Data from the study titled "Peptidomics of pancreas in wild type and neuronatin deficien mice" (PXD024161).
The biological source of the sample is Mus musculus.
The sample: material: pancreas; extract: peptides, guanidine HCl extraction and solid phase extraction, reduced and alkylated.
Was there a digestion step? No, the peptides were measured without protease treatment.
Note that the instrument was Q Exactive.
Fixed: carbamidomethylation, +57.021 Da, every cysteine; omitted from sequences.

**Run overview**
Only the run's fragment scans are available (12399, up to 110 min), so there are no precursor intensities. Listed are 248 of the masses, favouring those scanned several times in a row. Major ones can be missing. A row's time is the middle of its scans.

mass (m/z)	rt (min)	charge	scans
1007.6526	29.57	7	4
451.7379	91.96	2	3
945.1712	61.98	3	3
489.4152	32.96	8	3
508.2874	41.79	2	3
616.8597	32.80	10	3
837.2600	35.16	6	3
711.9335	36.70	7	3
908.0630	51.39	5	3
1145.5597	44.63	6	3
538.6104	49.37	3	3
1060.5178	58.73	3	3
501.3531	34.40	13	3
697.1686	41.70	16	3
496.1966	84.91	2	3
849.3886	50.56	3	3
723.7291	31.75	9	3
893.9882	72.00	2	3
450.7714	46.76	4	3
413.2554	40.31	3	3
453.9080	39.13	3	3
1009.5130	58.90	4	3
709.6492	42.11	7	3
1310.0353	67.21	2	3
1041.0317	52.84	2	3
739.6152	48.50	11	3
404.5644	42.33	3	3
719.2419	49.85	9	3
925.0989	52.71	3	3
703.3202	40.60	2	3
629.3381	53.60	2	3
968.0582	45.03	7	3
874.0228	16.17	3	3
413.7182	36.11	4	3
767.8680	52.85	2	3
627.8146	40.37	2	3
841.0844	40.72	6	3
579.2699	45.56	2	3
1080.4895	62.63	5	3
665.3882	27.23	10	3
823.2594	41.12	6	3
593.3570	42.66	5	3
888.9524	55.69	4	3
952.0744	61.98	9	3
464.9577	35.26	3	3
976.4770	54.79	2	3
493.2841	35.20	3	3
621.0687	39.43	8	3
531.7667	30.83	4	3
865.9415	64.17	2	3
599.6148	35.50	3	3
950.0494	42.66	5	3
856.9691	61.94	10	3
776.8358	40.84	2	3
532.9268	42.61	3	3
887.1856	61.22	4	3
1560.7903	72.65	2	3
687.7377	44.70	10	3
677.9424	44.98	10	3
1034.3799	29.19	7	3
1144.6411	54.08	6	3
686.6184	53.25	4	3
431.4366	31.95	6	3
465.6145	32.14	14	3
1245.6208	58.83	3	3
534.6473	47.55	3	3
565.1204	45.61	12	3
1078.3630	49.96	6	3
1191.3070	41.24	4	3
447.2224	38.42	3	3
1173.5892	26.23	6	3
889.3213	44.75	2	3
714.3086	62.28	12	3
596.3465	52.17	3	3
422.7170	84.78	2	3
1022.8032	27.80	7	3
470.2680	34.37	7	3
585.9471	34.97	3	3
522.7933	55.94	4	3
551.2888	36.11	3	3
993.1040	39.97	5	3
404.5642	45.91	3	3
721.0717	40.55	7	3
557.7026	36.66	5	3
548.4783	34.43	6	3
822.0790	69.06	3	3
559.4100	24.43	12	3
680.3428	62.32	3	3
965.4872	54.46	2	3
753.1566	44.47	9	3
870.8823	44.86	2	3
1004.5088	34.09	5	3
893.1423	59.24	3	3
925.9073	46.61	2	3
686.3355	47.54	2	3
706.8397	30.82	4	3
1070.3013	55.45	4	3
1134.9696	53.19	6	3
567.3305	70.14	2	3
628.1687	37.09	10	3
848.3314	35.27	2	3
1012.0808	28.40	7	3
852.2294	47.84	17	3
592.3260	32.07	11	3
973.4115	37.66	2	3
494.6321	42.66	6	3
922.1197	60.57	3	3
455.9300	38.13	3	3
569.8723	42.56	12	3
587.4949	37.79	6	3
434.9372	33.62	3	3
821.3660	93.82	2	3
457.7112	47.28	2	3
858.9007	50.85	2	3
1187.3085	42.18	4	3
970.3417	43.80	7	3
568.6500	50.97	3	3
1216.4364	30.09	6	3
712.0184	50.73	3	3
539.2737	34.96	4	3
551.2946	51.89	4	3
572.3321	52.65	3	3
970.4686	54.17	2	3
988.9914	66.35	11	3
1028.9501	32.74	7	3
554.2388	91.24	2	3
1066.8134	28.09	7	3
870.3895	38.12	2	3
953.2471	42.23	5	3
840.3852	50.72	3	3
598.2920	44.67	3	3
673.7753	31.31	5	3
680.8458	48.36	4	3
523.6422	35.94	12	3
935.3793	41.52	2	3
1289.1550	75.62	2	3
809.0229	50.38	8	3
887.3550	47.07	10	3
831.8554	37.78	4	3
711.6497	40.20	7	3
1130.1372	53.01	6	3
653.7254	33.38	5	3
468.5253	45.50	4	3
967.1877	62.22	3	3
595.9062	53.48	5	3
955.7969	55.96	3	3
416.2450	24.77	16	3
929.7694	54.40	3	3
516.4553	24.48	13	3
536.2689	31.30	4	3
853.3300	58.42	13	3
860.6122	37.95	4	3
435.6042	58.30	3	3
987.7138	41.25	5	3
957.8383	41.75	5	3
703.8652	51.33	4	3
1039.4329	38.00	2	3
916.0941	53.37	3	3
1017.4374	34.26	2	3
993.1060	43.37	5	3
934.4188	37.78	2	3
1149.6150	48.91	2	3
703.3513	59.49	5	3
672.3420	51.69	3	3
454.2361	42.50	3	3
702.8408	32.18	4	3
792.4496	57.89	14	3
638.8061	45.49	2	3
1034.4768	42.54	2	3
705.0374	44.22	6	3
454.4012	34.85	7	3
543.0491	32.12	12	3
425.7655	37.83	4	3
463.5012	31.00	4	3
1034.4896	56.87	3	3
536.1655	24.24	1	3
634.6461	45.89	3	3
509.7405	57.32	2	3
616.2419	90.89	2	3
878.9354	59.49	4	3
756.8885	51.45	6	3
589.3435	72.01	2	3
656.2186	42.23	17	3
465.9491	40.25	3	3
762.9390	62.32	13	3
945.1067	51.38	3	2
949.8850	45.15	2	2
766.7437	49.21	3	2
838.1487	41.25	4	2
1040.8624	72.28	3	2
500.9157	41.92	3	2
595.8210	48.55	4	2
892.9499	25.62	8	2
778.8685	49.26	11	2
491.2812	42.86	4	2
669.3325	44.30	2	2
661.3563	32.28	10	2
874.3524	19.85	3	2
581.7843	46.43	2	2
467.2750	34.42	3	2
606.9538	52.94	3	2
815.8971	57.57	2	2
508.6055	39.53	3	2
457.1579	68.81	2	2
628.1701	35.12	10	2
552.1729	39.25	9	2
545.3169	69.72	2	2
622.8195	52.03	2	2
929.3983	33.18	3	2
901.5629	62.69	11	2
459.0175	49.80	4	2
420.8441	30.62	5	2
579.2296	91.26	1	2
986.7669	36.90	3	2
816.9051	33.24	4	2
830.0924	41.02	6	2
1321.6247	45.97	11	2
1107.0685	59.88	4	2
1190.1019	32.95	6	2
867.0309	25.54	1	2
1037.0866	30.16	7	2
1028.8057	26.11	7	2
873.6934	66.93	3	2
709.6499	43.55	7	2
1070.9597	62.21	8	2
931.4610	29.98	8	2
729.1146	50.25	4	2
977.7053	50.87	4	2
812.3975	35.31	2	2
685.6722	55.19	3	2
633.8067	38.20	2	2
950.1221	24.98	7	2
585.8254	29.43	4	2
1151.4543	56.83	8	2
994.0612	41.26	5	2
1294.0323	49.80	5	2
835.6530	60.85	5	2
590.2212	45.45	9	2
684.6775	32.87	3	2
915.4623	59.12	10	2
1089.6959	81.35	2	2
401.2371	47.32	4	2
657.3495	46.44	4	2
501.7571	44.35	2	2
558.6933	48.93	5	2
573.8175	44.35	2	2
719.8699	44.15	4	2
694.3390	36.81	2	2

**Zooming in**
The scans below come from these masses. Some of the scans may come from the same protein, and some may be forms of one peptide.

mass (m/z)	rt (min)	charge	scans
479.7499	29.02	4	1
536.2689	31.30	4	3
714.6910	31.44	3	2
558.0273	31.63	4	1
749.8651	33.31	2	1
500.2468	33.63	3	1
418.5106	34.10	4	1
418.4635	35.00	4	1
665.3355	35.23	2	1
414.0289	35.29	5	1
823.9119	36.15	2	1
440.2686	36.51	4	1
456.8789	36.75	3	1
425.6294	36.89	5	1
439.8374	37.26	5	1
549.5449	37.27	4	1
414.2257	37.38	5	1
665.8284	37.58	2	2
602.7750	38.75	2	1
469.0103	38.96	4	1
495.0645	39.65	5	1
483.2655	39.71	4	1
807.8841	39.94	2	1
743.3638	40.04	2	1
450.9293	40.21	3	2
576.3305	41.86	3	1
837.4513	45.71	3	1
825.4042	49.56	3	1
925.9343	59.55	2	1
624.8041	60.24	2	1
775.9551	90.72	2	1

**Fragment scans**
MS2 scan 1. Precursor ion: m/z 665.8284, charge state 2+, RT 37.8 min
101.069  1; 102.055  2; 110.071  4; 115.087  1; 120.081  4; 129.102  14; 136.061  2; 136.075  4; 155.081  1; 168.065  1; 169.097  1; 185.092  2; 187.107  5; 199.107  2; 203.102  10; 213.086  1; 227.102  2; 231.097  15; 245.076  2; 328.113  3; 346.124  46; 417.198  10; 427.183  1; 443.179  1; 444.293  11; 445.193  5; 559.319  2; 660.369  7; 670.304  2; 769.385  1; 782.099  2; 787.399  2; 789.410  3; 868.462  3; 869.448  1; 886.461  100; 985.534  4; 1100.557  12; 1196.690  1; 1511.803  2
Peptide: TEDVPETDARVV
Probability correct: 99%
Competing matches: none in contention
Labelled peaks:
imm(E): 102.055
internal PE-CO: 199.107
a2: 203.102
b2-H2O: 213.086
internal PE: 227.102
b2: 231.097
internal ED: 245.076
b3-H2O: 328.113
b3: 346.124
a4: 417.198
b4-H2O: 427.183
internal PETD: 443.179
y4: 444.293
b4: 445.193
y5: 559.319
y6: 660.369
y7: 789.410
y8: 886.461
y9: 985.534
y10: 1100.557

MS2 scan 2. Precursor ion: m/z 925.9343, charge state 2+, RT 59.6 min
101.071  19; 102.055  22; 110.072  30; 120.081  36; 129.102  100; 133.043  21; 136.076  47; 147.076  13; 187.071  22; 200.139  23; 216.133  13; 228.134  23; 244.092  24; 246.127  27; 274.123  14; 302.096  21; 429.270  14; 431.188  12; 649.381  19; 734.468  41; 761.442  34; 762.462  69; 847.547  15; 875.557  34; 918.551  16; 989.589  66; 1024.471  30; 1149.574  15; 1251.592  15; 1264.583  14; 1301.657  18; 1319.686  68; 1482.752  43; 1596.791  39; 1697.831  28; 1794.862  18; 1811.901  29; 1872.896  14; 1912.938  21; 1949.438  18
Peptide: DQDQINIGNAMFIEKD
Probability correct: 60%
Competing matches: none in contention
Labelled peaks:
imm(Q): 101.071
imm(E): 102.055
imm(F): 120.081
b2: 244.092
y9: 1024.471
y11: 1251.592

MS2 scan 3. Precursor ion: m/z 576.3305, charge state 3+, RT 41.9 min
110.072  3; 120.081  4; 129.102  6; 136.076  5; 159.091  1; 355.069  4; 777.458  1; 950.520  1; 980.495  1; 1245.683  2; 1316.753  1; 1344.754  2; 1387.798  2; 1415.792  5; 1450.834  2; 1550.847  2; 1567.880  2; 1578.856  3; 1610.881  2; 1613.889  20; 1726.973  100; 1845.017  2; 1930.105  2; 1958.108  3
Peptide: VFRRYVEVGRVAYI
Probability correct: 60%
Competing matches: none in contention
Labelled peaks:
imm(F): 120.081
imm(Y): 136.076
y7: 777.458
b7: 950.520
b10-NH3: 1245.683
b11-NH3: 1344.754
b12-NH3: 1415.792
b13-NH3: 1578.856
y13-NH3: 1610.881
parent: 1726.973

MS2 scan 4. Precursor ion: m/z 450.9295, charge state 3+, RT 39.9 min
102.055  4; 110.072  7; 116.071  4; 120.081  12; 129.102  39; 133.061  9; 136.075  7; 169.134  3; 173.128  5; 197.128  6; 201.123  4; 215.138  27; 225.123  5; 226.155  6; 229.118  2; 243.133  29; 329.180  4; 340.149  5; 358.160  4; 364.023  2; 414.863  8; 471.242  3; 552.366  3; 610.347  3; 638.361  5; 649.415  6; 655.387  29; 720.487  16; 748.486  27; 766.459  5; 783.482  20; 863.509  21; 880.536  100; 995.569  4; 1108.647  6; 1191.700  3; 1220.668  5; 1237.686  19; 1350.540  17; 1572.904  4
Peptide: IELDPKGRIPVN
Probability correct: 99%
Competing matches: none in contention
Labelled peaks:
imm(E): 102.055
y1: 133.061
internal PV-CO: 169.134
internal PV: 197.128
internal LD-CO: 201.123
a2: 215.138
b2-H2O: 225.123
internal PK: 226.155
internal LD: 229.118
b2: 243.133
y3: 329.180
internal ELD-H2O: 340.149
internal ELD: 358.160
b4: 471.242
y11-H2O++: 610.347
y6-NH3: 638.361
internal PKGRIP: 649.415
y6: 655.387
y7-NH3: 766.459
y7: 783.482
y8-NH3: 863.509
y8: 880.536
y9: 995.569
y10: 1108.647
y11-NH3: 1220.668
y11: 1237.686

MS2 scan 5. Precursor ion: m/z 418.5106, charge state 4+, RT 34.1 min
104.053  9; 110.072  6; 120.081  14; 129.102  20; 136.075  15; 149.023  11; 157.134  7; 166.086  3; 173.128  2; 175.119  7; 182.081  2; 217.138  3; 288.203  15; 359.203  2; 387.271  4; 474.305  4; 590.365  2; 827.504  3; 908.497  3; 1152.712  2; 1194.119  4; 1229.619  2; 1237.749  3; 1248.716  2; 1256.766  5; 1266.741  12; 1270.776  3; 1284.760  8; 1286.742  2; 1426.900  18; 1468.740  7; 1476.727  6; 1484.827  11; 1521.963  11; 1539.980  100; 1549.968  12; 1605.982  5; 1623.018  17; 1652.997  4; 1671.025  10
Peptide: MLRLQKRLASSVLR
Probability correct: 99%
Competing matches: none in contention
Labelled peaks:
imm(M): 104.053
y1: 175.119
a2: 217.138
y2: 288.203
y3: 387.271
y4: 474.305
b10-H2O++: 590.365
a11: 1256.766
b11-H2O: 1266.741
b11: 1284.760
y12: 1426.900
y13-H2O: 1521.963
y13: 1539.980
parent: 1671.025

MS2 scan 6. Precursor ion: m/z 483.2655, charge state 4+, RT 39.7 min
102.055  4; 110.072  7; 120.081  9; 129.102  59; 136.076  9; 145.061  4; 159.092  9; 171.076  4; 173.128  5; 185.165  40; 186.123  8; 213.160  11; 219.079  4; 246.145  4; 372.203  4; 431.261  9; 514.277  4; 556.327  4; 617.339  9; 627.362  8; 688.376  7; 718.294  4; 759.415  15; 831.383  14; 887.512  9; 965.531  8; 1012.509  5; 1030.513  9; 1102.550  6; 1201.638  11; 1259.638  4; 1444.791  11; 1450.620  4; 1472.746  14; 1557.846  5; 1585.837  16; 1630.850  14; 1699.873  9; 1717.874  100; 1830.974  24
Peptide: VLSGEDKSNIKAAWGKIGG
Probability correct: 99%
Competing matches: none in contention
Labelled peaks:
imm(E): 102.055
internal SG: 145.061
imm(W): 159.092
a2: 185.165
internal GK: 186.123
b2: 213.160
y3: 246.145
internal WGK: 372.203
y5: 431.261
y6: 617.339
y7: 688.376
y8: 759.415
y9: 887.512
y14: 1444.791
y16: 1630.850
y17-H2O: 1699.873
y17: 1717.874
y18: 1830.974

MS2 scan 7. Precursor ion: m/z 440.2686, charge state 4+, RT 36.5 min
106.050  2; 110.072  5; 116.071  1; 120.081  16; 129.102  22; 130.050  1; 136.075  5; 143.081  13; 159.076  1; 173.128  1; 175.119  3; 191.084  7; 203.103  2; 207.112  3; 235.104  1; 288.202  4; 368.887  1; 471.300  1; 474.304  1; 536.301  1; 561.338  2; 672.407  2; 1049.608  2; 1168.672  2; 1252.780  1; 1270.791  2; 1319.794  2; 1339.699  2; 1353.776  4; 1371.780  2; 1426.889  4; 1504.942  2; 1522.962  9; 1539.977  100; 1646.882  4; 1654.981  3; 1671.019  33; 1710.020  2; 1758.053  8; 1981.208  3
Against scan 5, this peptide measures about 87.03 Da heavier. The peaks in common include that scan's y1, y2, y4, y12 and y13. Moved by the same mass: scan 5's b11 to 1371.780 (b12 here).
Peptide: SMLRLQKRLASSVLR
Probability correct: 99%
Competing matches: none in contention
Labelled peaks:
internal AS: 159.076
y1: 175.119
a2: 191.084
y2: 288.202
y4: 474.304
y5: 561.338
y11-H2O: 1252.780
y11: 1270.791
b12-H2O: 1353.776
b12: 1371.780
y12: 1426.889
y13-NH3: 1522.962
y13: 1539.977
y14: 1671.019
parent: 1758.053

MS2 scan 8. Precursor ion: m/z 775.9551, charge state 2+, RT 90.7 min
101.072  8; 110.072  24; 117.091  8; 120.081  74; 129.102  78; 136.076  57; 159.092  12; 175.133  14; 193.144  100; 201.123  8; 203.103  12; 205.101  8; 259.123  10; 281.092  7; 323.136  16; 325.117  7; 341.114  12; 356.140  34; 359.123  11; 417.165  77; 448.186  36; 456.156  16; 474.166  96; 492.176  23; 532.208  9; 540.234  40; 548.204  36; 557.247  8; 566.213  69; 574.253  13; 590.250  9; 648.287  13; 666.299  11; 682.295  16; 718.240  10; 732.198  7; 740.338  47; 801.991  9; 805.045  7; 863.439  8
Peptide: no peptide assigned

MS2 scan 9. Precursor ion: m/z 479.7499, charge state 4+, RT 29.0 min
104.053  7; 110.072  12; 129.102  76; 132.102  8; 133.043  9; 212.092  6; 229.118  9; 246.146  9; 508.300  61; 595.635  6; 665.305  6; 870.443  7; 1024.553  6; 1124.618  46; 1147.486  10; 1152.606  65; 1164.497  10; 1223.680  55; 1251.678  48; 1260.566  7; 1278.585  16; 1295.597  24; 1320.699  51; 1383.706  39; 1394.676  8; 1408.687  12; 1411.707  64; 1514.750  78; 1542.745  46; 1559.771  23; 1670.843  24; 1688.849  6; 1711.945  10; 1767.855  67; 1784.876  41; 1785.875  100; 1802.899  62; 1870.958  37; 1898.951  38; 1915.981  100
Peptide: IRTHISRCQVCMKNL
Probability correct: 99%
Competing matches: none in contention
Labelled peaks:
imm(M): 104.053
imm(H): 110.072
y1: 132.102
imm(C(cam)): 133.043
y2-NH3: 229.118
y2: 246.146
b4: 508.300
b14+++: 595.635
y5: 665.305
b8: 1024.553
a9: 1124.618
b9: 1152.606
a10: 1223.680
b10: 1251.678
y10-NH3: 1278.585
y10: 1295.597
a11: 1383.706
b11-NH3: 1394.676
y11: 1408.687
b11: 1411.707
a12: 1514.750
b12: 1542.745
b13: 1670.843
b14-NH3: 1767.855
b14: 1784.876
y14-NH3: 1785.875
y14: 1802.899
parent: 1915.981

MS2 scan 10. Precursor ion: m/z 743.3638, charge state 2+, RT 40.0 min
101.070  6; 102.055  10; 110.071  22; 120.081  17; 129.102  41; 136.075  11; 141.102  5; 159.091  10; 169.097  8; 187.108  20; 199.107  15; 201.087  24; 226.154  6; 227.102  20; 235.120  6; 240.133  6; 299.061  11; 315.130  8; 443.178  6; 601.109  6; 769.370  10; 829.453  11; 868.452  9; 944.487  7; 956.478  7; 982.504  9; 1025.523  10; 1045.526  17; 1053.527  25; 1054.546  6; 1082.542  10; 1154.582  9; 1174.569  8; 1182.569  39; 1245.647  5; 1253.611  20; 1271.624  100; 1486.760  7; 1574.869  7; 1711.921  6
Peptide: DVPETDARVVGGAEA
Probability correct: 90%
Competing matches: none in contention
Labelled peaks:
imm(E): 102.055
a2: 187.108
y2-H2O: 201.087
internal GGAE: 315.130
internal PETD: 443.178
y9: 829.453
y10: 944.487
y11: 1045.526
a10: 1054.546
b10: 1082.542
y12: 1174.569
y13-H2O: 1253.611
y13: 1271.624

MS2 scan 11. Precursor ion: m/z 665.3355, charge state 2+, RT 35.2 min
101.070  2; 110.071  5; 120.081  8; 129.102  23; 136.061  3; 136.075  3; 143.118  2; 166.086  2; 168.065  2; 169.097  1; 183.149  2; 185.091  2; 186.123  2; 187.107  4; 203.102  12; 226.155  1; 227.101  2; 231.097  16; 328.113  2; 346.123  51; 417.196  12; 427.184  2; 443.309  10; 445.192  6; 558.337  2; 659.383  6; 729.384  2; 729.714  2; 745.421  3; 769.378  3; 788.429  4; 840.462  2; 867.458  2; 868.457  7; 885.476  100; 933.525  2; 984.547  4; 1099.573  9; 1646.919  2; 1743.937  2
Against scan 1, the neutral mass is about 0.99 Da lighter. The peaks in common include that scan's b2, b3 and b4. Shifted by that mass: that scan's y4 to 443.309, y5 to 558.337, y6 to 659.383, y7 to 788.429, y8 to 885.476.
Peptide: TEDVPETDARVV-[-0.9840]
Probability correct: 99%
Competing matches: none in contention
Labelled peaks:
a2: 203.102
internal PE: 227.101
b2: 231.097
b3-H2O: 328.113
b3: 346.123
a4: 417.196
b4-H2O: 427.184
y4: 443.309
b4: 445.192
y5: 558.337
y6: 659.383
y7: 788.429
y8-H2O: 867.458
y8-NH3: 868.457
y8: 885.476
y9: 984.547
y10: 1099.573

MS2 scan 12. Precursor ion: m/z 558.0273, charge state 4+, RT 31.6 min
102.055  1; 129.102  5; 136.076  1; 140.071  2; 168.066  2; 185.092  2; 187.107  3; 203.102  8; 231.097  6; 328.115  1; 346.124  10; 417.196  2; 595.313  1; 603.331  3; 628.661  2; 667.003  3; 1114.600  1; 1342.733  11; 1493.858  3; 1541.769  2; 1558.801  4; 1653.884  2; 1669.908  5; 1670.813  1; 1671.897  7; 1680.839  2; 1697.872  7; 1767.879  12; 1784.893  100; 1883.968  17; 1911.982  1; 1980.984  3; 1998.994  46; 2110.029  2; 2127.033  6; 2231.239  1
Relative to scan 1, the neutral mass is about 898.44 Da heavier. Recurring here: that scan's b2 and b3. Shifted by that mass: that scan's y4 to 1342.733 (y13 here), y6 to 1558.801 (y15 here), y8 to 1784.893 (y17 here), y9 to 1883.968 (y18 here), y10 to 1998.994 (y19 here).
Peptide: TEDVPETDARVVGGAEARRNS
Probability correct: 90%
Competing matches: none in contention
Labelled peaks:
imm(E): 102.055
a2: 203.102
b2: 231.097
b3-H2O: 328.115
b3: 346.124
y5: 603.331
y18+++: 628.661
y19+++: 667.003
y13: 1342.733
y15-NH3: 1541.769
y15: 1558.801
y16-NH3: 1670.813
y17-NH3: 1767.879
y17: 1784.893
y18: 1883.968
y19-H2O: 1980.984
y19: 1998.994
y20-H2O: 2110.029

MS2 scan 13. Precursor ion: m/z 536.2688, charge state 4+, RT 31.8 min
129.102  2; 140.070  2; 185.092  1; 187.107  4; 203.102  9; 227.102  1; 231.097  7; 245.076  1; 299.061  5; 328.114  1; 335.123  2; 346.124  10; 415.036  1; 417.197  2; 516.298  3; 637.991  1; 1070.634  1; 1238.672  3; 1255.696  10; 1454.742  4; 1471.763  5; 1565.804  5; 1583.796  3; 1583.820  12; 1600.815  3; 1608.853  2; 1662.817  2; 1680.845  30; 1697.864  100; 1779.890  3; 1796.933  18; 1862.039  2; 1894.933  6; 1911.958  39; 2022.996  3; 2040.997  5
Against scan 12, the neutral mass is about 87.03 Da lighter. The peaks in common include that scan's b2 and b3. Moved by the same mass: scan 12's y5 to 516.298 (y4 here), y13 to 1255.696 (y12 here), y15 to 1471.763 (y14 here), y17 to 1697.864 (y16 here), y18 to 1796.933 (y17 here).
Peptide: TEDVPETDARVVGGAEARRN
Probability correct: 90%
Competing matches: none in contention
Labelled peaks:
a2: 203.102
internal PE: 227.102
b2: 231.097
internal ED: 245.076
b3-H2O: 328.114
b3: 346.124
y4: 516.298
y18+++: 637.991
y12-NH3: 1238.672
y12: 1255.696
y14-NH3: 1454.742
y14: 1471.763
y15-NH3: 1583.796
y15: 1600.815
y16-NH3: 1680.845
y16: 1697.864
y17-NH3: 1779.890
y17: 1796.933
y18-NH3: 1894.933
y18: 1911.958
y19-H2O: 2022.996
y19: 2040.997

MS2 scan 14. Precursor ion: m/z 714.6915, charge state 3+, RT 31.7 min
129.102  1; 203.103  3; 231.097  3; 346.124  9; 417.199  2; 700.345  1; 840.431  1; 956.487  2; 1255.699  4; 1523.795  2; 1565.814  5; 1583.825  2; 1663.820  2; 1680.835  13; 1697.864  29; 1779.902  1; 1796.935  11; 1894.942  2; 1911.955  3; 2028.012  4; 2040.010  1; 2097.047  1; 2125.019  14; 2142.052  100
Same neutral mass as scan 13, at another charge and at about the same time. Shared peaks include scan 13's b2, b3, y12, y16, y17 and y18.
Peptide: TEDVPETDARVVGGAEARRN
Probability correct: 60%
Competing matches: none in contention
Labelled peaks:
a2: 203.103
b2: 231.097
b3: 346.124
y16-H2O++: 840.431
y18++: 956.487
y12: 1255.699
y16-NH3: 1680.835
y16: 1697.864
y17-NH3: 1779.902
y17: 1796.935
y18-NH3: 1894.942
y18: 1911.955
parent: 2142.052

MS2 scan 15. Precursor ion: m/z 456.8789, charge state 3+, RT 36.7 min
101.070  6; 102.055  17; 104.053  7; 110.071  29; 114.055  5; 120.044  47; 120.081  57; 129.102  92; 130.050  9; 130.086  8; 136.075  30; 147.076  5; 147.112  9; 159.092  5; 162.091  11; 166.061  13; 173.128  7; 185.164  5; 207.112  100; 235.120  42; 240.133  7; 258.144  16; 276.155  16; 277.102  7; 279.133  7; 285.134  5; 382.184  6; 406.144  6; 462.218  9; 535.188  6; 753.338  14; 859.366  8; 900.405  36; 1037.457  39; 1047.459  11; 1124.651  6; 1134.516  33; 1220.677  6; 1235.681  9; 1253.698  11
Peptide: SFPHFYQADEK
Probability correct: 99%
Competing matches: none in contention
Labelled peaks:
imm(Q): 101.070
imm(E): 102.055
imm(H): 110.071
imm(F): 120.081
y1-H2O: 129.102
y1-NH3: 130.086
imm(Y): 136.075
y1: 147.112
a2: 207.112
internal PH: 235.120
y2-H2O: 258.144
y2: 276.155
internal HF: 285.134
internal FPH: 382.184
y4: 462.218
y6: 753.338
y7: 900.405
y8: 1037.457
y9: 1134.516

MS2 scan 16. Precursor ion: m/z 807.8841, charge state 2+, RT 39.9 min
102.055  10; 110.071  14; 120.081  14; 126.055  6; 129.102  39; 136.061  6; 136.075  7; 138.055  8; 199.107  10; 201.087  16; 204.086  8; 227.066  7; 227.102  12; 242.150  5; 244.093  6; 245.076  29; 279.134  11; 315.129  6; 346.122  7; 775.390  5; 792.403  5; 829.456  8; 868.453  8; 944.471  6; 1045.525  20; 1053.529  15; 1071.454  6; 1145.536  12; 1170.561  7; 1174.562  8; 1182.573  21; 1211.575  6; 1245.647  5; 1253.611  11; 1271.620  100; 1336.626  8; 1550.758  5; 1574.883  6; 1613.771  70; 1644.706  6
Against scan 10, this peptide measures about 129.04 Da heavier. Shared peaks include scan 10's y9, y10, y11, y12 and y13. Shifted by that mass: scan 10's b10 to 1211.575 (b11 here).
Peptide: EDVPETDARVVGGAEA
Probability correct: 90%
Competing matches: none in contention
Labelled peaks:
a1: 102.055
y2-H2O: 201.087
b2-H2O: 227.066
b2: 245.076
internal GGAE: 315.129
internal ETD: 346.122
y9: 829.456
y10: 944.471
y11: 1045.525
y12: 1174.562
b11: 1211.575
y13-H2O: 1253.611
y13: 1271.620

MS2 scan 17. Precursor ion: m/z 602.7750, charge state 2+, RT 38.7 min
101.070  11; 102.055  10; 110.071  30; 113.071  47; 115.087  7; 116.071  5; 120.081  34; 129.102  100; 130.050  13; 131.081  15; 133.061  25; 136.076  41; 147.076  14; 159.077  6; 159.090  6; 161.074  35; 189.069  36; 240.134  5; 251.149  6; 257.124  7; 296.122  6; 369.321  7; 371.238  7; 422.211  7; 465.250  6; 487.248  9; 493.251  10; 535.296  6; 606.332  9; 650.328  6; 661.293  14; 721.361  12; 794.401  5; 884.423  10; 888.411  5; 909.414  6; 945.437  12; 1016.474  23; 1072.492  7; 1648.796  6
Peptide: GMAGGAVHIDYN
Probability correct: 99%
Competing matches: none in contention
Labelled peaks:
imm(H): 110.071
y1: 133.061
imm(Y): 136.076
a2: 161.074
b2: 189.069
internal AGGA: 257.124
y2: 296.122
y5: 661.293
b9: 794.401
y8: 888.411
b10: 909.414
y9: 945.437
y10: 1016.474
b11: 1072.492

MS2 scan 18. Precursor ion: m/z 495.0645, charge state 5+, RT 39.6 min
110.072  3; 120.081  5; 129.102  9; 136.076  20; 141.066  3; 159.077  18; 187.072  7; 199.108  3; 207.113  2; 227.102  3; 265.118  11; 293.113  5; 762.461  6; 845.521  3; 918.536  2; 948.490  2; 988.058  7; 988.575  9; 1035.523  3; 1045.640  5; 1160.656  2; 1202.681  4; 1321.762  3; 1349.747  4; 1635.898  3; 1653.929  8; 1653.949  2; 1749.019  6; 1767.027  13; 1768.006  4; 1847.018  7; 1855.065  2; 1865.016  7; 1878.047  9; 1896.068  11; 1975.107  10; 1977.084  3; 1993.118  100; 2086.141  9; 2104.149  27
Peptide: DAYEPEISRLHDSLATERKIK
Probability correct: 90%
Competing matches: none in contention
Labelled peaks:
imm(H): 110.072
y1-H2O: 129.102
imm(Y): 136.076
a2: 159.077
b2: 187.072
internal EP-CO: 199.108
internal EP: 227.102
internal YE-CO: 265.118
internal YE: 293.113
y7: 845.521
y17-H2O++: 988.058
y9: 1045.640
y10: 1160.656
y14: 1653.949
y15-H2O: 1749.019
y15: 1767.027
y16-H2O: 1878.047
y16: 1896.068
y17-H2O: 1975.107
y17: 1993.118
y18-H2O: 2104.149

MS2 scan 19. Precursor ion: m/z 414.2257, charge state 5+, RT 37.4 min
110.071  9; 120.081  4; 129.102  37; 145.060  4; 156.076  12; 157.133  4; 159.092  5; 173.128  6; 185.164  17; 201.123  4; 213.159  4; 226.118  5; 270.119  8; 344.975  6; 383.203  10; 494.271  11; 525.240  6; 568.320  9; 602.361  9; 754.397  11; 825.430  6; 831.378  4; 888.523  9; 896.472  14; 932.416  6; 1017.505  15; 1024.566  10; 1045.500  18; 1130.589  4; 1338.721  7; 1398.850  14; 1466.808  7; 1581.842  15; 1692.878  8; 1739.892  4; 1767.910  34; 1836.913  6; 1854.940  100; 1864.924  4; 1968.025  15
Compared with scan 6, the neutral mass is about 137.06 Da heavier. Recurring here: scan 6's b2. Moved by the same mass: scan 6's y3 to 383.203 (y4 here), y5 to 568.320 (y6 here), y6 to 754.397 (y7 here), y7 to 825.430 (y8 here), y8 to 896.472 (y9 here).
Peptide: VLSGEDKSNIKAAWGKIGGH
Probability correct: 99%
Competing matches: none in contention
Labelled peaks:
imm(H): 110.071
internal SG: 145.060
y1: 156.076
imm(W): 159.092
internal LS-CO: 173.128
a2: 185.164
internal LS: 201.123
b2: 213.159
y3: 270.119
y4: 383.203
y5-NH3: 494.271
y6: 568.320
y7: 754.397
y8: 825.430
y9: 896.472
y10: 1024.566
y13: 1338.721
y14: 1466.808
y15: 1581.842
y16-H2O: 1692.878
y17: 1767.910
y18: 1854.940
y19: 1968.025

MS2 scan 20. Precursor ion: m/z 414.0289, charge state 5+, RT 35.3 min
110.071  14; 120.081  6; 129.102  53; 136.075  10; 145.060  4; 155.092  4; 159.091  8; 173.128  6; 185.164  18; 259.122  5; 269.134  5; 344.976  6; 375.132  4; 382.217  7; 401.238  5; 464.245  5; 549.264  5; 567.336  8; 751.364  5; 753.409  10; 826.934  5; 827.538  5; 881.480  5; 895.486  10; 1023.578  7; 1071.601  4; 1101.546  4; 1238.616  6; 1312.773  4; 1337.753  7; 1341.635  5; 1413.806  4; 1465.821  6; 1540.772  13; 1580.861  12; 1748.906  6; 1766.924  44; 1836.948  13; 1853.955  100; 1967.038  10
Relative to scan 19, this peptide measures about 0.98 Da lighter. Shifted by that mass: that scan's y1 to 155.092, y3 to 269.134, y4 to 382.217, y6 to 567.336, y7 to 753.409.
Peptide: VLSGEDKSNIKAAWGKIGGH-[-0.9840]
Probability correct: 99%
Competing matches: none in contention
Labelled peaks:
imm(H): 110.071
internal SG: 145.060
y1: 155.092
imm(W): 159.091
a2: 185.164
y3: 269.134
y4: 382.217
y6: 567.336
y7: 753.409
y9: 895.486
y10: 1023.578
y14: 1465.821
y15: 1580.861
y17-H2O: 1748.906
y17: 1766.924
y18: 1853.955
y19: 1967.038

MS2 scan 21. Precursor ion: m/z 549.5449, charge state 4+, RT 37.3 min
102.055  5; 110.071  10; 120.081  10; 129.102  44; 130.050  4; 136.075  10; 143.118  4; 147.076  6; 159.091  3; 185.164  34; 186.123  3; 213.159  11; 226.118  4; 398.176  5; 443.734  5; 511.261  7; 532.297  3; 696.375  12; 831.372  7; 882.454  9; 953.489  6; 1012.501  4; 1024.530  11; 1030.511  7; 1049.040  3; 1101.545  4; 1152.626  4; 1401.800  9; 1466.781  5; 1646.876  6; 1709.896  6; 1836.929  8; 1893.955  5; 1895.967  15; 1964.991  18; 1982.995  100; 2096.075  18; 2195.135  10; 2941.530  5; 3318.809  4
Against scan 19, the neutral mass is about 128.06 Da heavier. Recurring here: that scan's b2. Shifted by that mass: that scan's y3 to 398.176 (y5 here), y4 to 511.261 (y6 here), y6 to 696.375 (y8 here), y7 to 882.454 (y9 here), y8 to 953.489 (y10 here).
Peptide: VLSGEDKSNIKAAWGKIGGHGA
Probability correct: 99%
Competing matches: none in contention
Labelled peaks:
imm(E): 102.055
imm(H): 110.071
y2: 147.076
imm(W): 159.091
a2: 185.164
internal GK: 186.123
b2: 213.159
y5: 398.176
y6: 511.261
y16+++: 532.297
y8: 696.375
y9: 882.454
y10: 953.489
y11: 1024.530
y12: 1152.626
y15: 1466.781
y17: 1709.896
y19: 1895.967
y20-H2O: 1964.991
y20: 1982.995
y21: 2096.075

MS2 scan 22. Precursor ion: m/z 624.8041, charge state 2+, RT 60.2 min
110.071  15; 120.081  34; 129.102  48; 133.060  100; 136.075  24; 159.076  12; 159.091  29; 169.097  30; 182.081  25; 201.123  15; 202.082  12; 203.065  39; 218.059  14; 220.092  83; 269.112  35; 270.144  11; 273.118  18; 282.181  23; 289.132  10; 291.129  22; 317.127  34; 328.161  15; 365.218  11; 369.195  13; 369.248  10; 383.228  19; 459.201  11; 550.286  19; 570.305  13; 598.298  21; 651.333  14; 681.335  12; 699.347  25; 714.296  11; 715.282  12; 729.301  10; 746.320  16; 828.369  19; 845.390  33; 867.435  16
Peptide: ISWMNNVIASN
Probability correct: 98%
Competing matches: none in contention
Labelled peaks:
y1: 133.060
internal AS: 159.076
imm(W): 159.091
b2: 201.123
y2-H2O: 202.082
y2-NH3: 203.065
y2: 220.092
y3-H2O: 273.118
y3: 291.129
internal NNV: 328.161
internal MNNV: 459.201
b6-NH3: 729.301
b6: 746.320
b7-NH3: 828.369
b7: 845.390

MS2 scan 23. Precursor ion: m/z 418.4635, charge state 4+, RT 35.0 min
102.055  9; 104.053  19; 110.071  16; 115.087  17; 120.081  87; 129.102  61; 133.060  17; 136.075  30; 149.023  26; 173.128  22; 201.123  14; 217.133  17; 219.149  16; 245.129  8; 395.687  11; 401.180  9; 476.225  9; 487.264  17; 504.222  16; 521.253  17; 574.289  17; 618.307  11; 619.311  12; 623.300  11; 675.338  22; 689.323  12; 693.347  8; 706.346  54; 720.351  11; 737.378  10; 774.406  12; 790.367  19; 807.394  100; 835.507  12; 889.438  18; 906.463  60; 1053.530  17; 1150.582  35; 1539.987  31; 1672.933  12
Peptide: MKFNPFVTSDRSKN
Probability correct: 98%
Competing matches: none in contention
Labelled peaks:
imm(M): 104.053
imm(F): 120.081
y1: 133.060
internal VT-CO: 173.128
internal VT: 201.123
internal PF-CO: 217.133
internal PF: 245.129
y7-NH3++: 395.687
y4-NH3: 487.264
b4-NH3: 504.222
b4: 521.253
b5: 618.307
y5: 619.311
y6-NH3: 689.323
y6: 706.346
y7-NH3: 790.367
y7: 807.394
y8-NH3: 889.438
y8: 906.463
y9: 1053.530
y10: 1150.582

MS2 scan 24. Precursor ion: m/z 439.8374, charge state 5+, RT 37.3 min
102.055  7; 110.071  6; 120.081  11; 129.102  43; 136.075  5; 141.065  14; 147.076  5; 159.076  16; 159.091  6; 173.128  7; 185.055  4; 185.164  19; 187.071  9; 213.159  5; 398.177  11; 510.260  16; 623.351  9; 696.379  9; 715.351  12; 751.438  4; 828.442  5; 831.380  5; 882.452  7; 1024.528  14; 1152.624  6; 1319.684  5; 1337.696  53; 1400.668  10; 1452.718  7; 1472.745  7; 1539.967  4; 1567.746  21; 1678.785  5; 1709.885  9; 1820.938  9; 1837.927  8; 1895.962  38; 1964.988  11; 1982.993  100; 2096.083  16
Same neutral mass as scan 21, in a different charge state and at about the same time. The peaks in common include scan 21's y5, y8, y9, y11, y12, y19, y20 and y21.
Peptide: VLSGEDKSNIKAAWGKIGGHGA
Probability correct: 90%
Competing matches: none in contention
Labelled peaks:
imm(E): 102.055
imm(H): 110.071
y2: 147.076
internal GE-CO: 159.076
imm(W): 159.091
a2: 185.164
internal GE: 187.071
b2: 213.159
y5: 398.177
y8: 696.379
y9: 882.452
y11: 1024.528
y12: 1152.624
y18-H2O: 1820.938
y19: 1895.962
y20-H2O: 1964.988
y20: 1982.993
y21: 2096.083

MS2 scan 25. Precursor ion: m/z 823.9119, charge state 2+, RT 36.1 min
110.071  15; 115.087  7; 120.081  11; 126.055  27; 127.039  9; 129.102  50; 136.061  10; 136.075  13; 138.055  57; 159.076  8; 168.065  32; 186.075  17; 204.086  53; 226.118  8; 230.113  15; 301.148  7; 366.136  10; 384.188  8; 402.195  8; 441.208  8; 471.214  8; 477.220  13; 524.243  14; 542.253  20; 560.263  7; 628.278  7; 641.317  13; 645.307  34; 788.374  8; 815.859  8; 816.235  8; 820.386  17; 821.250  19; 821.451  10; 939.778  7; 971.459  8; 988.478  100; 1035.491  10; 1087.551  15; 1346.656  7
Peptide: SAAATSAVPAPNHQPEV
Probability correct: 90%
Competing matches: none in contention
Labelled peaks:
imm(H): 110.071
b2: 159.076
b3: 230.113
b4: 301.148
b5-H2O: 384.188
b5: 402.195
b6-H2O: 471.214
internal PNHQ: 477.220
b7-H2O: 542.253
b7: 560.263
b8-H2O: 641.317
internal PAPNHQ: 645.307
y7: 820.386
y9-NH3: 971.459
y9: 988.478
y10: 1087.551
y13: 1346.656

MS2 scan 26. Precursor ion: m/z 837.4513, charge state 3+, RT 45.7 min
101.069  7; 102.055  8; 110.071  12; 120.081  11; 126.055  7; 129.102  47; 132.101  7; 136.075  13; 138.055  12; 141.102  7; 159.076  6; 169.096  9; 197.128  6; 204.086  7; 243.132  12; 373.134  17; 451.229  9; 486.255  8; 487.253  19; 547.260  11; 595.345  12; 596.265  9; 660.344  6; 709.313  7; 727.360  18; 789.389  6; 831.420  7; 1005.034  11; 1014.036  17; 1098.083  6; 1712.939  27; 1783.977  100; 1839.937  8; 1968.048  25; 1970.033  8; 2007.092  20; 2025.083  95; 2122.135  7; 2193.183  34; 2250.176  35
Peptide: [-17.0265]-QAVQHLEQKKLQQGIAPSGPAGEL
Probability correct: 90%
Competing matches: none in contention
Labelled peaks:
imm(Q): 101.069
imm(E): 102.055
imm(H): 110.071
y1: 132.101
internal AP-CO: 141.102
internal AP: 169.096
y2-H2O: 243.132
y5: 486.255
b5: 547.260
b6: 660.344
y8: 727.360
b7: 789.389
b15: 1712.939
b16: 1783.977
b18: 1968.048
b19: 2025.083
b20: 2122.135
b21: 2193.183
b22: 2250.176

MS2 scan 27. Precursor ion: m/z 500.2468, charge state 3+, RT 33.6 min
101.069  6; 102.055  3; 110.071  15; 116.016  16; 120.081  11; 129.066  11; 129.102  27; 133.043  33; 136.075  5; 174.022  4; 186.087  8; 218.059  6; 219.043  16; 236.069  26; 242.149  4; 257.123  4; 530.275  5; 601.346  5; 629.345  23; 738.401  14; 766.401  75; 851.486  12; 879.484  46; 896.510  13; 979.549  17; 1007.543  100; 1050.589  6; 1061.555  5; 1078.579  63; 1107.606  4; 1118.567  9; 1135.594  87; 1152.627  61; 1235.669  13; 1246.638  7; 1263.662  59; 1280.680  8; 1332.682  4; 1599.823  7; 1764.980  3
Peptide: MREIVHIQAGQCG
Probability correct: 50%
Competing matches: MREIVHLQAGQCG 50%
These differ only by I and L, which have the same mass.
Labelled peaks (first sequence):
imm(E): 102.055
imm(H): 110.071
internal AG: 129.066
imm(C(cam)): 133.043
internal GQ: 186.087
y2-H2O: 218.059
y2: 236.069
internal IQ: 242.149
internal QAG: 257.123
b4: 530.275
a5: 601.346
b5: 629.345
a6: 738.401
b6: 766.401
a7: 851.486
b7: 879.484
a8: 979.549
b8: 1007.543
a9: 1050.589
b9-NH3: 1061.555
b9: 1078.579
a10: 1107.606
b10-NH3: 1118.567
b10: 1135.594
a11: 1235.669
b11-NH3: 1246.638
b11: 1263.662

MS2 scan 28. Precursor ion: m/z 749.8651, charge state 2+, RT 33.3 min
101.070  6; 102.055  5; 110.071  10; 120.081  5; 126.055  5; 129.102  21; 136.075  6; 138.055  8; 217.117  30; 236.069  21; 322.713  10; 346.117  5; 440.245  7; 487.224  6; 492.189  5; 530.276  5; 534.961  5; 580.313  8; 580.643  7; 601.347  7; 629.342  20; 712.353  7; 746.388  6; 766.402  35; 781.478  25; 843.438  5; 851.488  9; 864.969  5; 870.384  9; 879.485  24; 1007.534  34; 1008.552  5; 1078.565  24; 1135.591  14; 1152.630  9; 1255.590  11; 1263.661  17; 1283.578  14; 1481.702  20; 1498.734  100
Peptide: MREIVHIQAGQCG
Probability correct: 50%
Competing matches: MREIVHLQAGQCG 50%
These differ only by I and L, which have the same mass.
Labelled peaks (first sequence):
imm(Q): 101.070
imm(E): 102.055
imm(H): 110.071
y2: 236.069
y3-H2O: 346.117
b7++: 440.245
y5: 492.189
b4: 530.276
a5: 601.347
b5: 629.342
b12++: 712.353
b6: 766.402
a7: 851.488
y8: 870.384
b7: 879.485
b8: 1007.534
b9: 1078.565
b10: 1135.591
b11: 1263.661

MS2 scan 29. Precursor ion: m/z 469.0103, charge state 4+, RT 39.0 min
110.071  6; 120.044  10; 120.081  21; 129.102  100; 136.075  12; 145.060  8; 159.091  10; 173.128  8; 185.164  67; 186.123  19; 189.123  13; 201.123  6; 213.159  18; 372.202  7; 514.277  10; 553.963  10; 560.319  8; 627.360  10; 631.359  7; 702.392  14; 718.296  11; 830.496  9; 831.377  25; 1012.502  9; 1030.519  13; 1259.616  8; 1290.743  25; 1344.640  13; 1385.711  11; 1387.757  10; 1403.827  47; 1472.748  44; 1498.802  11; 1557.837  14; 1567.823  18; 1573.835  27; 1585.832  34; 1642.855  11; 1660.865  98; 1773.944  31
Compared with scan 6, the neutral mass is about 57.02 Da lighter. The peaks in common include that scan's b2. Shifted by that mass: that scan's y3 to 189.123 (y2 here), y6 to 560.319 (y5 here), y7 to 631.359 (y6 here), y8 to 702.392 (y7 here), y9 to 830.496 (y8 here).
Peptide: VLSGEDKSNIKAAWGKIG
Probability correct: 99%
Competing matches: none in contention
Labelled peaks:
internal SG: 145.060
imm(W): 159.091
internal LS-CO: 173.128
a2: 185.164
internal GK: 186.123
y2: 189.123
internal LS: 201.123
b2: 213.159
internal WGK: 372.202
y5: 560.319
y6: 631.359
y7: 702.392
y8: 830.496
y13: 1387.757
y14-H2O: 1498.802
y15: 1573.835
y16-H2O: 1642.855
y16: 1660.865
y17: 1773.944

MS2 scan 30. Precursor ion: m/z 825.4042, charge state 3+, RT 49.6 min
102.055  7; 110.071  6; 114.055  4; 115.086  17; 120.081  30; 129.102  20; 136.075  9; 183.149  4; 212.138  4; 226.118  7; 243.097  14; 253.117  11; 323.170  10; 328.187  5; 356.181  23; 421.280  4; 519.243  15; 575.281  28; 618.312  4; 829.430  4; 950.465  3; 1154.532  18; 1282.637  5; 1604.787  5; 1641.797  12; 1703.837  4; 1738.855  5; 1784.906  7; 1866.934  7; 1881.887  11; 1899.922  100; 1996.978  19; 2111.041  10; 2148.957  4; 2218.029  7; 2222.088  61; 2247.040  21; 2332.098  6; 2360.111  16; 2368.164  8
Peptide: [+42.0106]-AELYVKPGNKERGWNDPPQFS
Probability correct: 90%
Competing matches: none in contention
Labelled peaks:
imm(E): 102.055
b1: 114.055
imm(F): 120.081
imm(Y): 136.075
internal PQ: 226.118
b2: 243.097
y2: 253.117
internal PPQ: 323.170
a3: 328.187
b3: 356.181
b4: 519.243
y5: 575.281
b5: 618.312
b16++: 950.465
b15: 1784.906
b16: 1899.922
b17: 1996.978
b19: 2222.088

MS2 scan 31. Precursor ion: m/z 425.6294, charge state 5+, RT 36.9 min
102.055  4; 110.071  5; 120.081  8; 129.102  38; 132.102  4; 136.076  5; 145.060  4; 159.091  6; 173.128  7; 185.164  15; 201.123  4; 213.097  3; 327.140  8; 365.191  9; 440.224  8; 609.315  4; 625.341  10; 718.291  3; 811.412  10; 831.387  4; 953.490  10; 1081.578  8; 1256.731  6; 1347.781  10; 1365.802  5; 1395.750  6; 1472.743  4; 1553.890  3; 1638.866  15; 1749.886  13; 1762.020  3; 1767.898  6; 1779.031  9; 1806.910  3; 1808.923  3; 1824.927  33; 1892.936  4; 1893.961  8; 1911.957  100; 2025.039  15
Against scan 19, the neutral mass is about 57.02 Da heavier. Moved by the same mass: scan 19's y1 to 213.097 (y2 here), y3 to 327.140 (y4 here), y4 to 440.224 (y5 here), y6 to 625.341 (y7 here), y7 to 811.412 (y8 here).
Peptide: VLSGEDKSNIKAAWGKIGGHG
Probability correct: 99%
Competing matches: none in contention
Labelled peaks:
imm(E): 102.055
imm(H): 110.071
internal SG: 145.060
imm(W): 159.091
internal LS-CO: 173.128
a2: 185.164
internal LS: 201.123
y2: 213.097
y4: 327.140
b7++: 365.191
y5: 440.224
y7: 625.341
y8: 811.412
y10: 953.490
y11: 1081.578
y14: 1395.750
y16: 1638.866
y17-H2O: 1749.886
y17: 1767.898
y18-H2O: 1806.910
y18: 1824.927
y19-H2O: 1893.961
y19: 1911.957
y20: 2025.039

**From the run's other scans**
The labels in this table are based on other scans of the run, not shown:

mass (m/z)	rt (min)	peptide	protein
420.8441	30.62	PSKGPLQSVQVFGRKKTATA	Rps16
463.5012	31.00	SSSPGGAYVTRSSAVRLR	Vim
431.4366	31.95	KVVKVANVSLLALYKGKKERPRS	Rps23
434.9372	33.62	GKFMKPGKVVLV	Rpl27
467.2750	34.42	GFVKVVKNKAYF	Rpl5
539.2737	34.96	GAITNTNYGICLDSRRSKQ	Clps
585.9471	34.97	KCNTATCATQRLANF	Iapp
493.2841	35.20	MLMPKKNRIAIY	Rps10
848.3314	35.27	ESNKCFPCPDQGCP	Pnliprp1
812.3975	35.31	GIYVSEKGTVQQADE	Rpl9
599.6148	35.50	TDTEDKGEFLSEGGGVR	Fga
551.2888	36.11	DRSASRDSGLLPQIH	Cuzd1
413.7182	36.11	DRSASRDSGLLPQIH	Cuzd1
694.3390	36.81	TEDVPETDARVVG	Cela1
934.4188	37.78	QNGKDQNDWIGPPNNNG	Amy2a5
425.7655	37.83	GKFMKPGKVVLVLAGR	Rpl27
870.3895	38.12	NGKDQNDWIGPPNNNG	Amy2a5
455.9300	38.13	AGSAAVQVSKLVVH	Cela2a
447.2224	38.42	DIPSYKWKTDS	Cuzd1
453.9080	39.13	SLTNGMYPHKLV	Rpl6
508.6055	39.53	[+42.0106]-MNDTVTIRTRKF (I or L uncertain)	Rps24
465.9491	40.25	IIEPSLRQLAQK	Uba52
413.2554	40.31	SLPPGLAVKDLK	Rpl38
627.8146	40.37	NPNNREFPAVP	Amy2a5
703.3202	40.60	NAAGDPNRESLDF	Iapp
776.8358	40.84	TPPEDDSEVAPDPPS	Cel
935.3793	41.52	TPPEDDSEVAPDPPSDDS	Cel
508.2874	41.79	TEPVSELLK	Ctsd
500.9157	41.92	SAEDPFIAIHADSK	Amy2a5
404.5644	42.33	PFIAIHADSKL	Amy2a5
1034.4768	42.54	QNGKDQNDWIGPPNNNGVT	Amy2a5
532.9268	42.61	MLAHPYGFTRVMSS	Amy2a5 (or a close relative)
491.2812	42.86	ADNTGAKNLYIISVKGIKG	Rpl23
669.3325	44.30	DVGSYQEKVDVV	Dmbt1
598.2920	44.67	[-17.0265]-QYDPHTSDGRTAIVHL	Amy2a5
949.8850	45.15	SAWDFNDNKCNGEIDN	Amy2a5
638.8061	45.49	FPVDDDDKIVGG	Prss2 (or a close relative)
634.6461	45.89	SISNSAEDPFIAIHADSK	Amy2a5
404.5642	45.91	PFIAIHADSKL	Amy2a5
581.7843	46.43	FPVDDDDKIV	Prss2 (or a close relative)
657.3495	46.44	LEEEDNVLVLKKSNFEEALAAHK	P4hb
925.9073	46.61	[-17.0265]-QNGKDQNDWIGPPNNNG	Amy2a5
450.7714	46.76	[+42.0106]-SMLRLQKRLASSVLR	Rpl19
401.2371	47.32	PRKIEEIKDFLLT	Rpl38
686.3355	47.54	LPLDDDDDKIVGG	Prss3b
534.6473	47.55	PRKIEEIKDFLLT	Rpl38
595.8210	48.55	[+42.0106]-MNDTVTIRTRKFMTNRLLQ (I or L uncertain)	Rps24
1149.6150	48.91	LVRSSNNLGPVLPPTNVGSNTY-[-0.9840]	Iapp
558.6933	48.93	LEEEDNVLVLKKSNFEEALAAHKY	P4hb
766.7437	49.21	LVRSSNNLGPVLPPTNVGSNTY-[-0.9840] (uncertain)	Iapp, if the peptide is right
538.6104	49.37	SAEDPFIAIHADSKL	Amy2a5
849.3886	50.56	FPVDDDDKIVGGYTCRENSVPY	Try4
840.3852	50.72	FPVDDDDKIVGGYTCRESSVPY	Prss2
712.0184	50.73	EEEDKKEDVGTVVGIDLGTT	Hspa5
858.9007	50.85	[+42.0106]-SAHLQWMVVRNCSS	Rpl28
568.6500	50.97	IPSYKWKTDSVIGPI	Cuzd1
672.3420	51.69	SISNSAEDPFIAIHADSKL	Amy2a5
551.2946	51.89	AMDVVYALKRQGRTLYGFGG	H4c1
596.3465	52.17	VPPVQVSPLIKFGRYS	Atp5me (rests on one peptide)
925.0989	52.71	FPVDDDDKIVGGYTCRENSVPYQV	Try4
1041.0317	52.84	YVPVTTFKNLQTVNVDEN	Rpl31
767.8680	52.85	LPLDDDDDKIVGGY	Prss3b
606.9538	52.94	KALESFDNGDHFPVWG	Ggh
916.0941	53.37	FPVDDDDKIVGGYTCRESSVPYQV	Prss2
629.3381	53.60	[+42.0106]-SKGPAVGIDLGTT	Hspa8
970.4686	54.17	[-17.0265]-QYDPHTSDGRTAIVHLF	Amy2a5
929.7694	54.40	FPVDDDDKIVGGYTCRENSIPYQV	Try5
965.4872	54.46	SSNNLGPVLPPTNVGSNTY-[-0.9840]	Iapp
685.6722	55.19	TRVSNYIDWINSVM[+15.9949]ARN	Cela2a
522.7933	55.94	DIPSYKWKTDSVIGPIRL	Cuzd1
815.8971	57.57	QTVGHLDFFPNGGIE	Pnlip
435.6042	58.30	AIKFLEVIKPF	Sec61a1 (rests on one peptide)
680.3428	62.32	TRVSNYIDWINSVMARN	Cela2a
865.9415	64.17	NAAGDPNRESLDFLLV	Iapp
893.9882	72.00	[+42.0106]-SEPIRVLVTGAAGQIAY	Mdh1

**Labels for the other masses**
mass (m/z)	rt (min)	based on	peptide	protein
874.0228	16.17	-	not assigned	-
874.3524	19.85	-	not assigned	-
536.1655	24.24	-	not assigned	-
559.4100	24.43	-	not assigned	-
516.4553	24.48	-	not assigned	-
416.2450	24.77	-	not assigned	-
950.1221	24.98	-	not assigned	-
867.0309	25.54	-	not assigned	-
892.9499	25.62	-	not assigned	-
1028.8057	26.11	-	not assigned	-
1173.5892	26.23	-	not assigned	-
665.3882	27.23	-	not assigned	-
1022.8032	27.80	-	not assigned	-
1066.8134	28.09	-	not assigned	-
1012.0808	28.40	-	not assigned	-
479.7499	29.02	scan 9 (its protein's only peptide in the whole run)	IRTHISRCQVCMKNL	Col4a2 (rests on one peptide)
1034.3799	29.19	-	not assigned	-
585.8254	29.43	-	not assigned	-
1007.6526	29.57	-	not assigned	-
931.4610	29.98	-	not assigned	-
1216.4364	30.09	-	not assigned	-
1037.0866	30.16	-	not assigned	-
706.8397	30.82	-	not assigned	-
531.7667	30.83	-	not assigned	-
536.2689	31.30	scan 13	TEDVPETDARVVGGAEARRN	Cela1
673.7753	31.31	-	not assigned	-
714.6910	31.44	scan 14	TEDVPETDARVVGGAEARRN (uncertain)	Cela1, if the peptide is right
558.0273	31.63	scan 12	TEDVPETDARVVGGAEARRNS	Cela1
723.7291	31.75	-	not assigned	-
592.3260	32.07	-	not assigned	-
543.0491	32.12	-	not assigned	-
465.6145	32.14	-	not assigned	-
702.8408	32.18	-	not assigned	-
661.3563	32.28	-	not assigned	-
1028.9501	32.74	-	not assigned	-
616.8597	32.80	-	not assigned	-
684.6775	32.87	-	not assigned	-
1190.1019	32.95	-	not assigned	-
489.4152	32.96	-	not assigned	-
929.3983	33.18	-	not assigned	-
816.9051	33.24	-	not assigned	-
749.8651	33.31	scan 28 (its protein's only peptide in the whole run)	MREIVHIQAGQCG (I or L uncertain)	Tubb3 (or a close relative) (rests on one peptide)
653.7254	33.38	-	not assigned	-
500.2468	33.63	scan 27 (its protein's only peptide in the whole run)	MREIVHIQAGQCG (I or L uncertain)	Tubb3 (or a close relative) (rests on one peptide)
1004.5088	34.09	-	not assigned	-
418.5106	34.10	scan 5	MLRLQKRLASSVLR	Rpl19
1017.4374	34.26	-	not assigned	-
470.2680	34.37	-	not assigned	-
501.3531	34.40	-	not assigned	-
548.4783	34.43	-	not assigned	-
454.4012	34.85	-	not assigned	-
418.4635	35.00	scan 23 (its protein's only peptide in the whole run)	MKFNPFVTSDRSKN	Rpl26 (rests on one peptide)
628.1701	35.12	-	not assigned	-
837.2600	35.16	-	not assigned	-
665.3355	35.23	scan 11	TEDVPETDARVV-[-0.9840]	Cela1
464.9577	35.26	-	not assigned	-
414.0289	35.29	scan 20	VLSGEDKSNIKAAWGKIGGH-[-0.9840]	Hba (or a close relative)
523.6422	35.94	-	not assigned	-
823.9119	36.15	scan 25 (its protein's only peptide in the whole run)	SAAATSAVPAPNHQPEV	Aldh2 (rests on one peptide)
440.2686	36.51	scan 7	SMLRLQKRLASSVLR	Rpl19
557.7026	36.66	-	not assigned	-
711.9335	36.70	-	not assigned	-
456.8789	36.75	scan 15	SFPHFYQADEK	Scarb2
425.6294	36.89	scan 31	VLSGEDKSNIKAAWGKIGGHG	Hba (or a close relative)
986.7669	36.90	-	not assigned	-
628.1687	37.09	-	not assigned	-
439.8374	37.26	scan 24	VLSGEDKSNIKAAWGKIGGHGA	Hba (or a close relative)
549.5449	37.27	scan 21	VLSGEDKSNIKAAWGKIGGHGA	Hba (or a close relative)
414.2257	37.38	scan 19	VLSGEDKSNIKAAWGKIGGH	Hba (or a close relative)
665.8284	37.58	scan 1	TEDVPETDARVV	Cela1
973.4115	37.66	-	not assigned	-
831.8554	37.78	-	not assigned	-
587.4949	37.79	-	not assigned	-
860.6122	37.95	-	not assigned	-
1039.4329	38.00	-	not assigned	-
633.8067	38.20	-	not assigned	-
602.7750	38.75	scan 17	GMAGGAVHIDYN	Dld
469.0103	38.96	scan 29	VLSGEDKSNIKAAWGKIG	Hba (or a close relative)
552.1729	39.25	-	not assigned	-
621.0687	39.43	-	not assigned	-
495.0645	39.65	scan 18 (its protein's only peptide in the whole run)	DAYEPEISRLHDSLATERKIK	Spcs2 (rests on one peptide)
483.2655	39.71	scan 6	VLSGEDKSNIKAAWGKIGG	Hba (or a close relative)
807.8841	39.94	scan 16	EDVPETDARVVGGAEA	Cela1
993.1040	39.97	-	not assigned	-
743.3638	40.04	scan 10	DVPETDARVVGGAEA	Cela1
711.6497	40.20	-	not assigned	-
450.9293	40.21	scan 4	IELDPKGRIPVN	Dld
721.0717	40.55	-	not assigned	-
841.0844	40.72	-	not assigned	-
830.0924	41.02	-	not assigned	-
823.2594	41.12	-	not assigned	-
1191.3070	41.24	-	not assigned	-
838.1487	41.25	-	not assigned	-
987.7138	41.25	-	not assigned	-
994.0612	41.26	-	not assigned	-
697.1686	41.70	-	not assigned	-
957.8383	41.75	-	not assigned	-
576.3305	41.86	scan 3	VFRRYVEVGRVAYI (uncertain)	Rpl14, if the peptide is right
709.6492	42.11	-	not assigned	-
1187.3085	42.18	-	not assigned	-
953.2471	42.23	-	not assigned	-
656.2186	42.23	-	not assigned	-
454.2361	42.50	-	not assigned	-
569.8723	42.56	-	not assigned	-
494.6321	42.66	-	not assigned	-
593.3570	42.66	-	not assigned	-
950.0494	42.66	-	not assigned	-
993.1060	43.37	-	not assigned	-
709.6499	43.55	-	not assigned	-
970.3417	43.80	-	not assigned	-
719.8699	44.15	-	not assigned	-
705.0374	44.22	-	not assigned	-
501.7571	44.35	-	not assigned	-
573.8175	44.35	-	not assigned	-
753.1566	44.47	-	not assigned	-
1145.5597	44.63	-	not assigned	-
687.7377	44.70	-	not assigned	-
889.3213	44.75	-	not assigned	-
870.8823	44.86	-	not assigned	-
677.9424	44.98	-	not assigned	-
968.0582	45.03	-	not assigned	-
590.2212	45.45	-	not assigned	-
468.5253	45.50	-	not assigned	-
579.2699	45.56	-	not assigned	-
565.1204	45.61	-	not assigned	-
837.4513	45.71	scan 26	[-17.0265]-QAVQHLEQKKLQQGIAPSGPAGEL	Nucb2
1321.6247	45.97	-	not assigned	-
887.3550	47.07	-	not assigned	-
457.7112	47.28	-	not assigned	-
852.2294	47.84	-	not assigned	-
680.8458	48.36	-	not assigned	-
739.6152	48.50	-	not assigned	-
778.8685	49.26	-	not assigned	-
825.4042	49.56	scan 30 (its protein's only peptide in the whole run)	[+42.0106]-AELYVKPGNKERGWNDPPQFS	Sra1 (rests on one peptide)
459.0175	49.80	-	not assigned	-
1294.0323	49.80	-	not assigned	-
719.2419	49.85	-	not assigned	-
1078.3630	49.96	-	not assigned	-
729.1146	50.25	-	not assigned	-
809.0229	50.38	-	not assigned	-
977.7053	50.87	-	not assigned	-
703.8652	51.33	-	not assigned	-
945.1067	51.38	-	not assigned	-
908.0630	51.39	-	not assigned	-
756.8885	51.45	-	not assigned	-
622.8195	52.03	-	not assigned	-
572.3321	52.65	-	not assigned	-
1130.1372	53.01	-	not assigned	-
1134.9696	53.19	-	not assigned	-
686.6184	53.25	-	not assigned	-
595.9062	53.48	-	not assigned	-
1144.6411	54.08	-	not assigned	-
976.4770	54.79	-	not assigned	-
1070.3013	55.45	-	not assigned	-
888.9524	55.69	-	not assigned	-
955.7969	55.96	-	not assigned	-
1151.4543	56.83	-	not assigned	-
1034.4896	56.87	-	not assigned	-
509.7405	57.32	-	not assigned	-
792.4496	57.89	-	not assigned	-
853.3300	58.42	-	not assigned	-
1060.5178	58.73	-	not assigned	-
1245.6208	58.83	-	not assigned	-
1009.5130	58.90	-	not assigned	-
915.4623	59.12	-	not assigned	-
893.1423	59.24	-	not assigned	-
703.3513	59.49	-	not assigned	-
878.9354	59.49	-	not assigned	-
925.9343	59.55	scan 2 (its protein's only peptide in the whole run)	DQDQINIGNAMFIEKD (uncertain)	Serpina3k (or a close relative), if the peptide is right (rests on one peptide)
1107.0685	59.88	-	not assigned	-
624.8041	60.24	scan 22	ISWMNNVIASN	Cela1
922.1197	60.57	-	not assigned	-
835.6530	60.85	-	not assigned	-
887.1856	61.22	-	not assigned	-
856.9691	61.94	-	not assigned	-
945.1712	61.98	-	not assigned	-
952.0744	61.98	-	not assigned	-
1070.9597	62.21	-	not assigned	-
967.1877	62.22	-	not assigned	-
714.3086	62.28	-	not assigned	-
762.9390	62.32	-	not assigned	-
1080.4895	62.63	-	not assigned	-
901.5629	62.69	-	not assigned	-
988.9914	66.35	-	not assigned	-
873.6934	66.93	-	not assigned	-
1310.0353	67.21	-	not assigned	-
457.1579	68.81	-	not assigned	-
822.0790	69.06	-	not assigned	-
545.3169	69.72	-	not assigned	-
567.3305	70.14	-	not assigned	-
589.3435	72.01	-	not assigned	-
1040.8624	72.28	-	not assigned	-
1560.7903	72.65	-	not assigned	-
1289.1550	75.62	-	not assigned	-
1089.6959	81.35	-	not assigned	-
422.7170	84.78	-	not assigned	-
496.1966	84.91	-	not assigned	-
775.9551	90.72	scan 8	not assigned	-
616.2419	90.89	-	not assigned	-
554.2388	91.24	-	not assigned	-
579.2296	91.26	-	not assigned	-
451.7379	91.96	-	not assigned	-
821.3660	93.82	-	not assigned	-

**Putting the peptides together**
- Scans 1, 10, 11, 12, 13, 16 and 22: 6 peptides of Chymotrypsin-like elastase family member 1 (Cela1, Q91X79). These scans cover residues 17-37 and 256-266 of its 266 residues. Scan 14 may belong here too.
- Scans 4 and 17: 2 peptides of Dihydrolipoyl dehydrogenase, mitochondrial (Dld, O08749). These scans cover residues 329-340 and 376-387 of its 509 residues.
- Scans 5 and 7: 2 peptides of Large ribosomal subunit protein eL19 (Rpl19, P84099). These scans cover residues 2-16 of its 196 residues.
- Scans 6, 19, 20, 21, 24, 29 and 31: 5 peptides of Hemoglobin subunit alpha (Hba, P01942). These scans cover residues 2-23 of its 142 residues.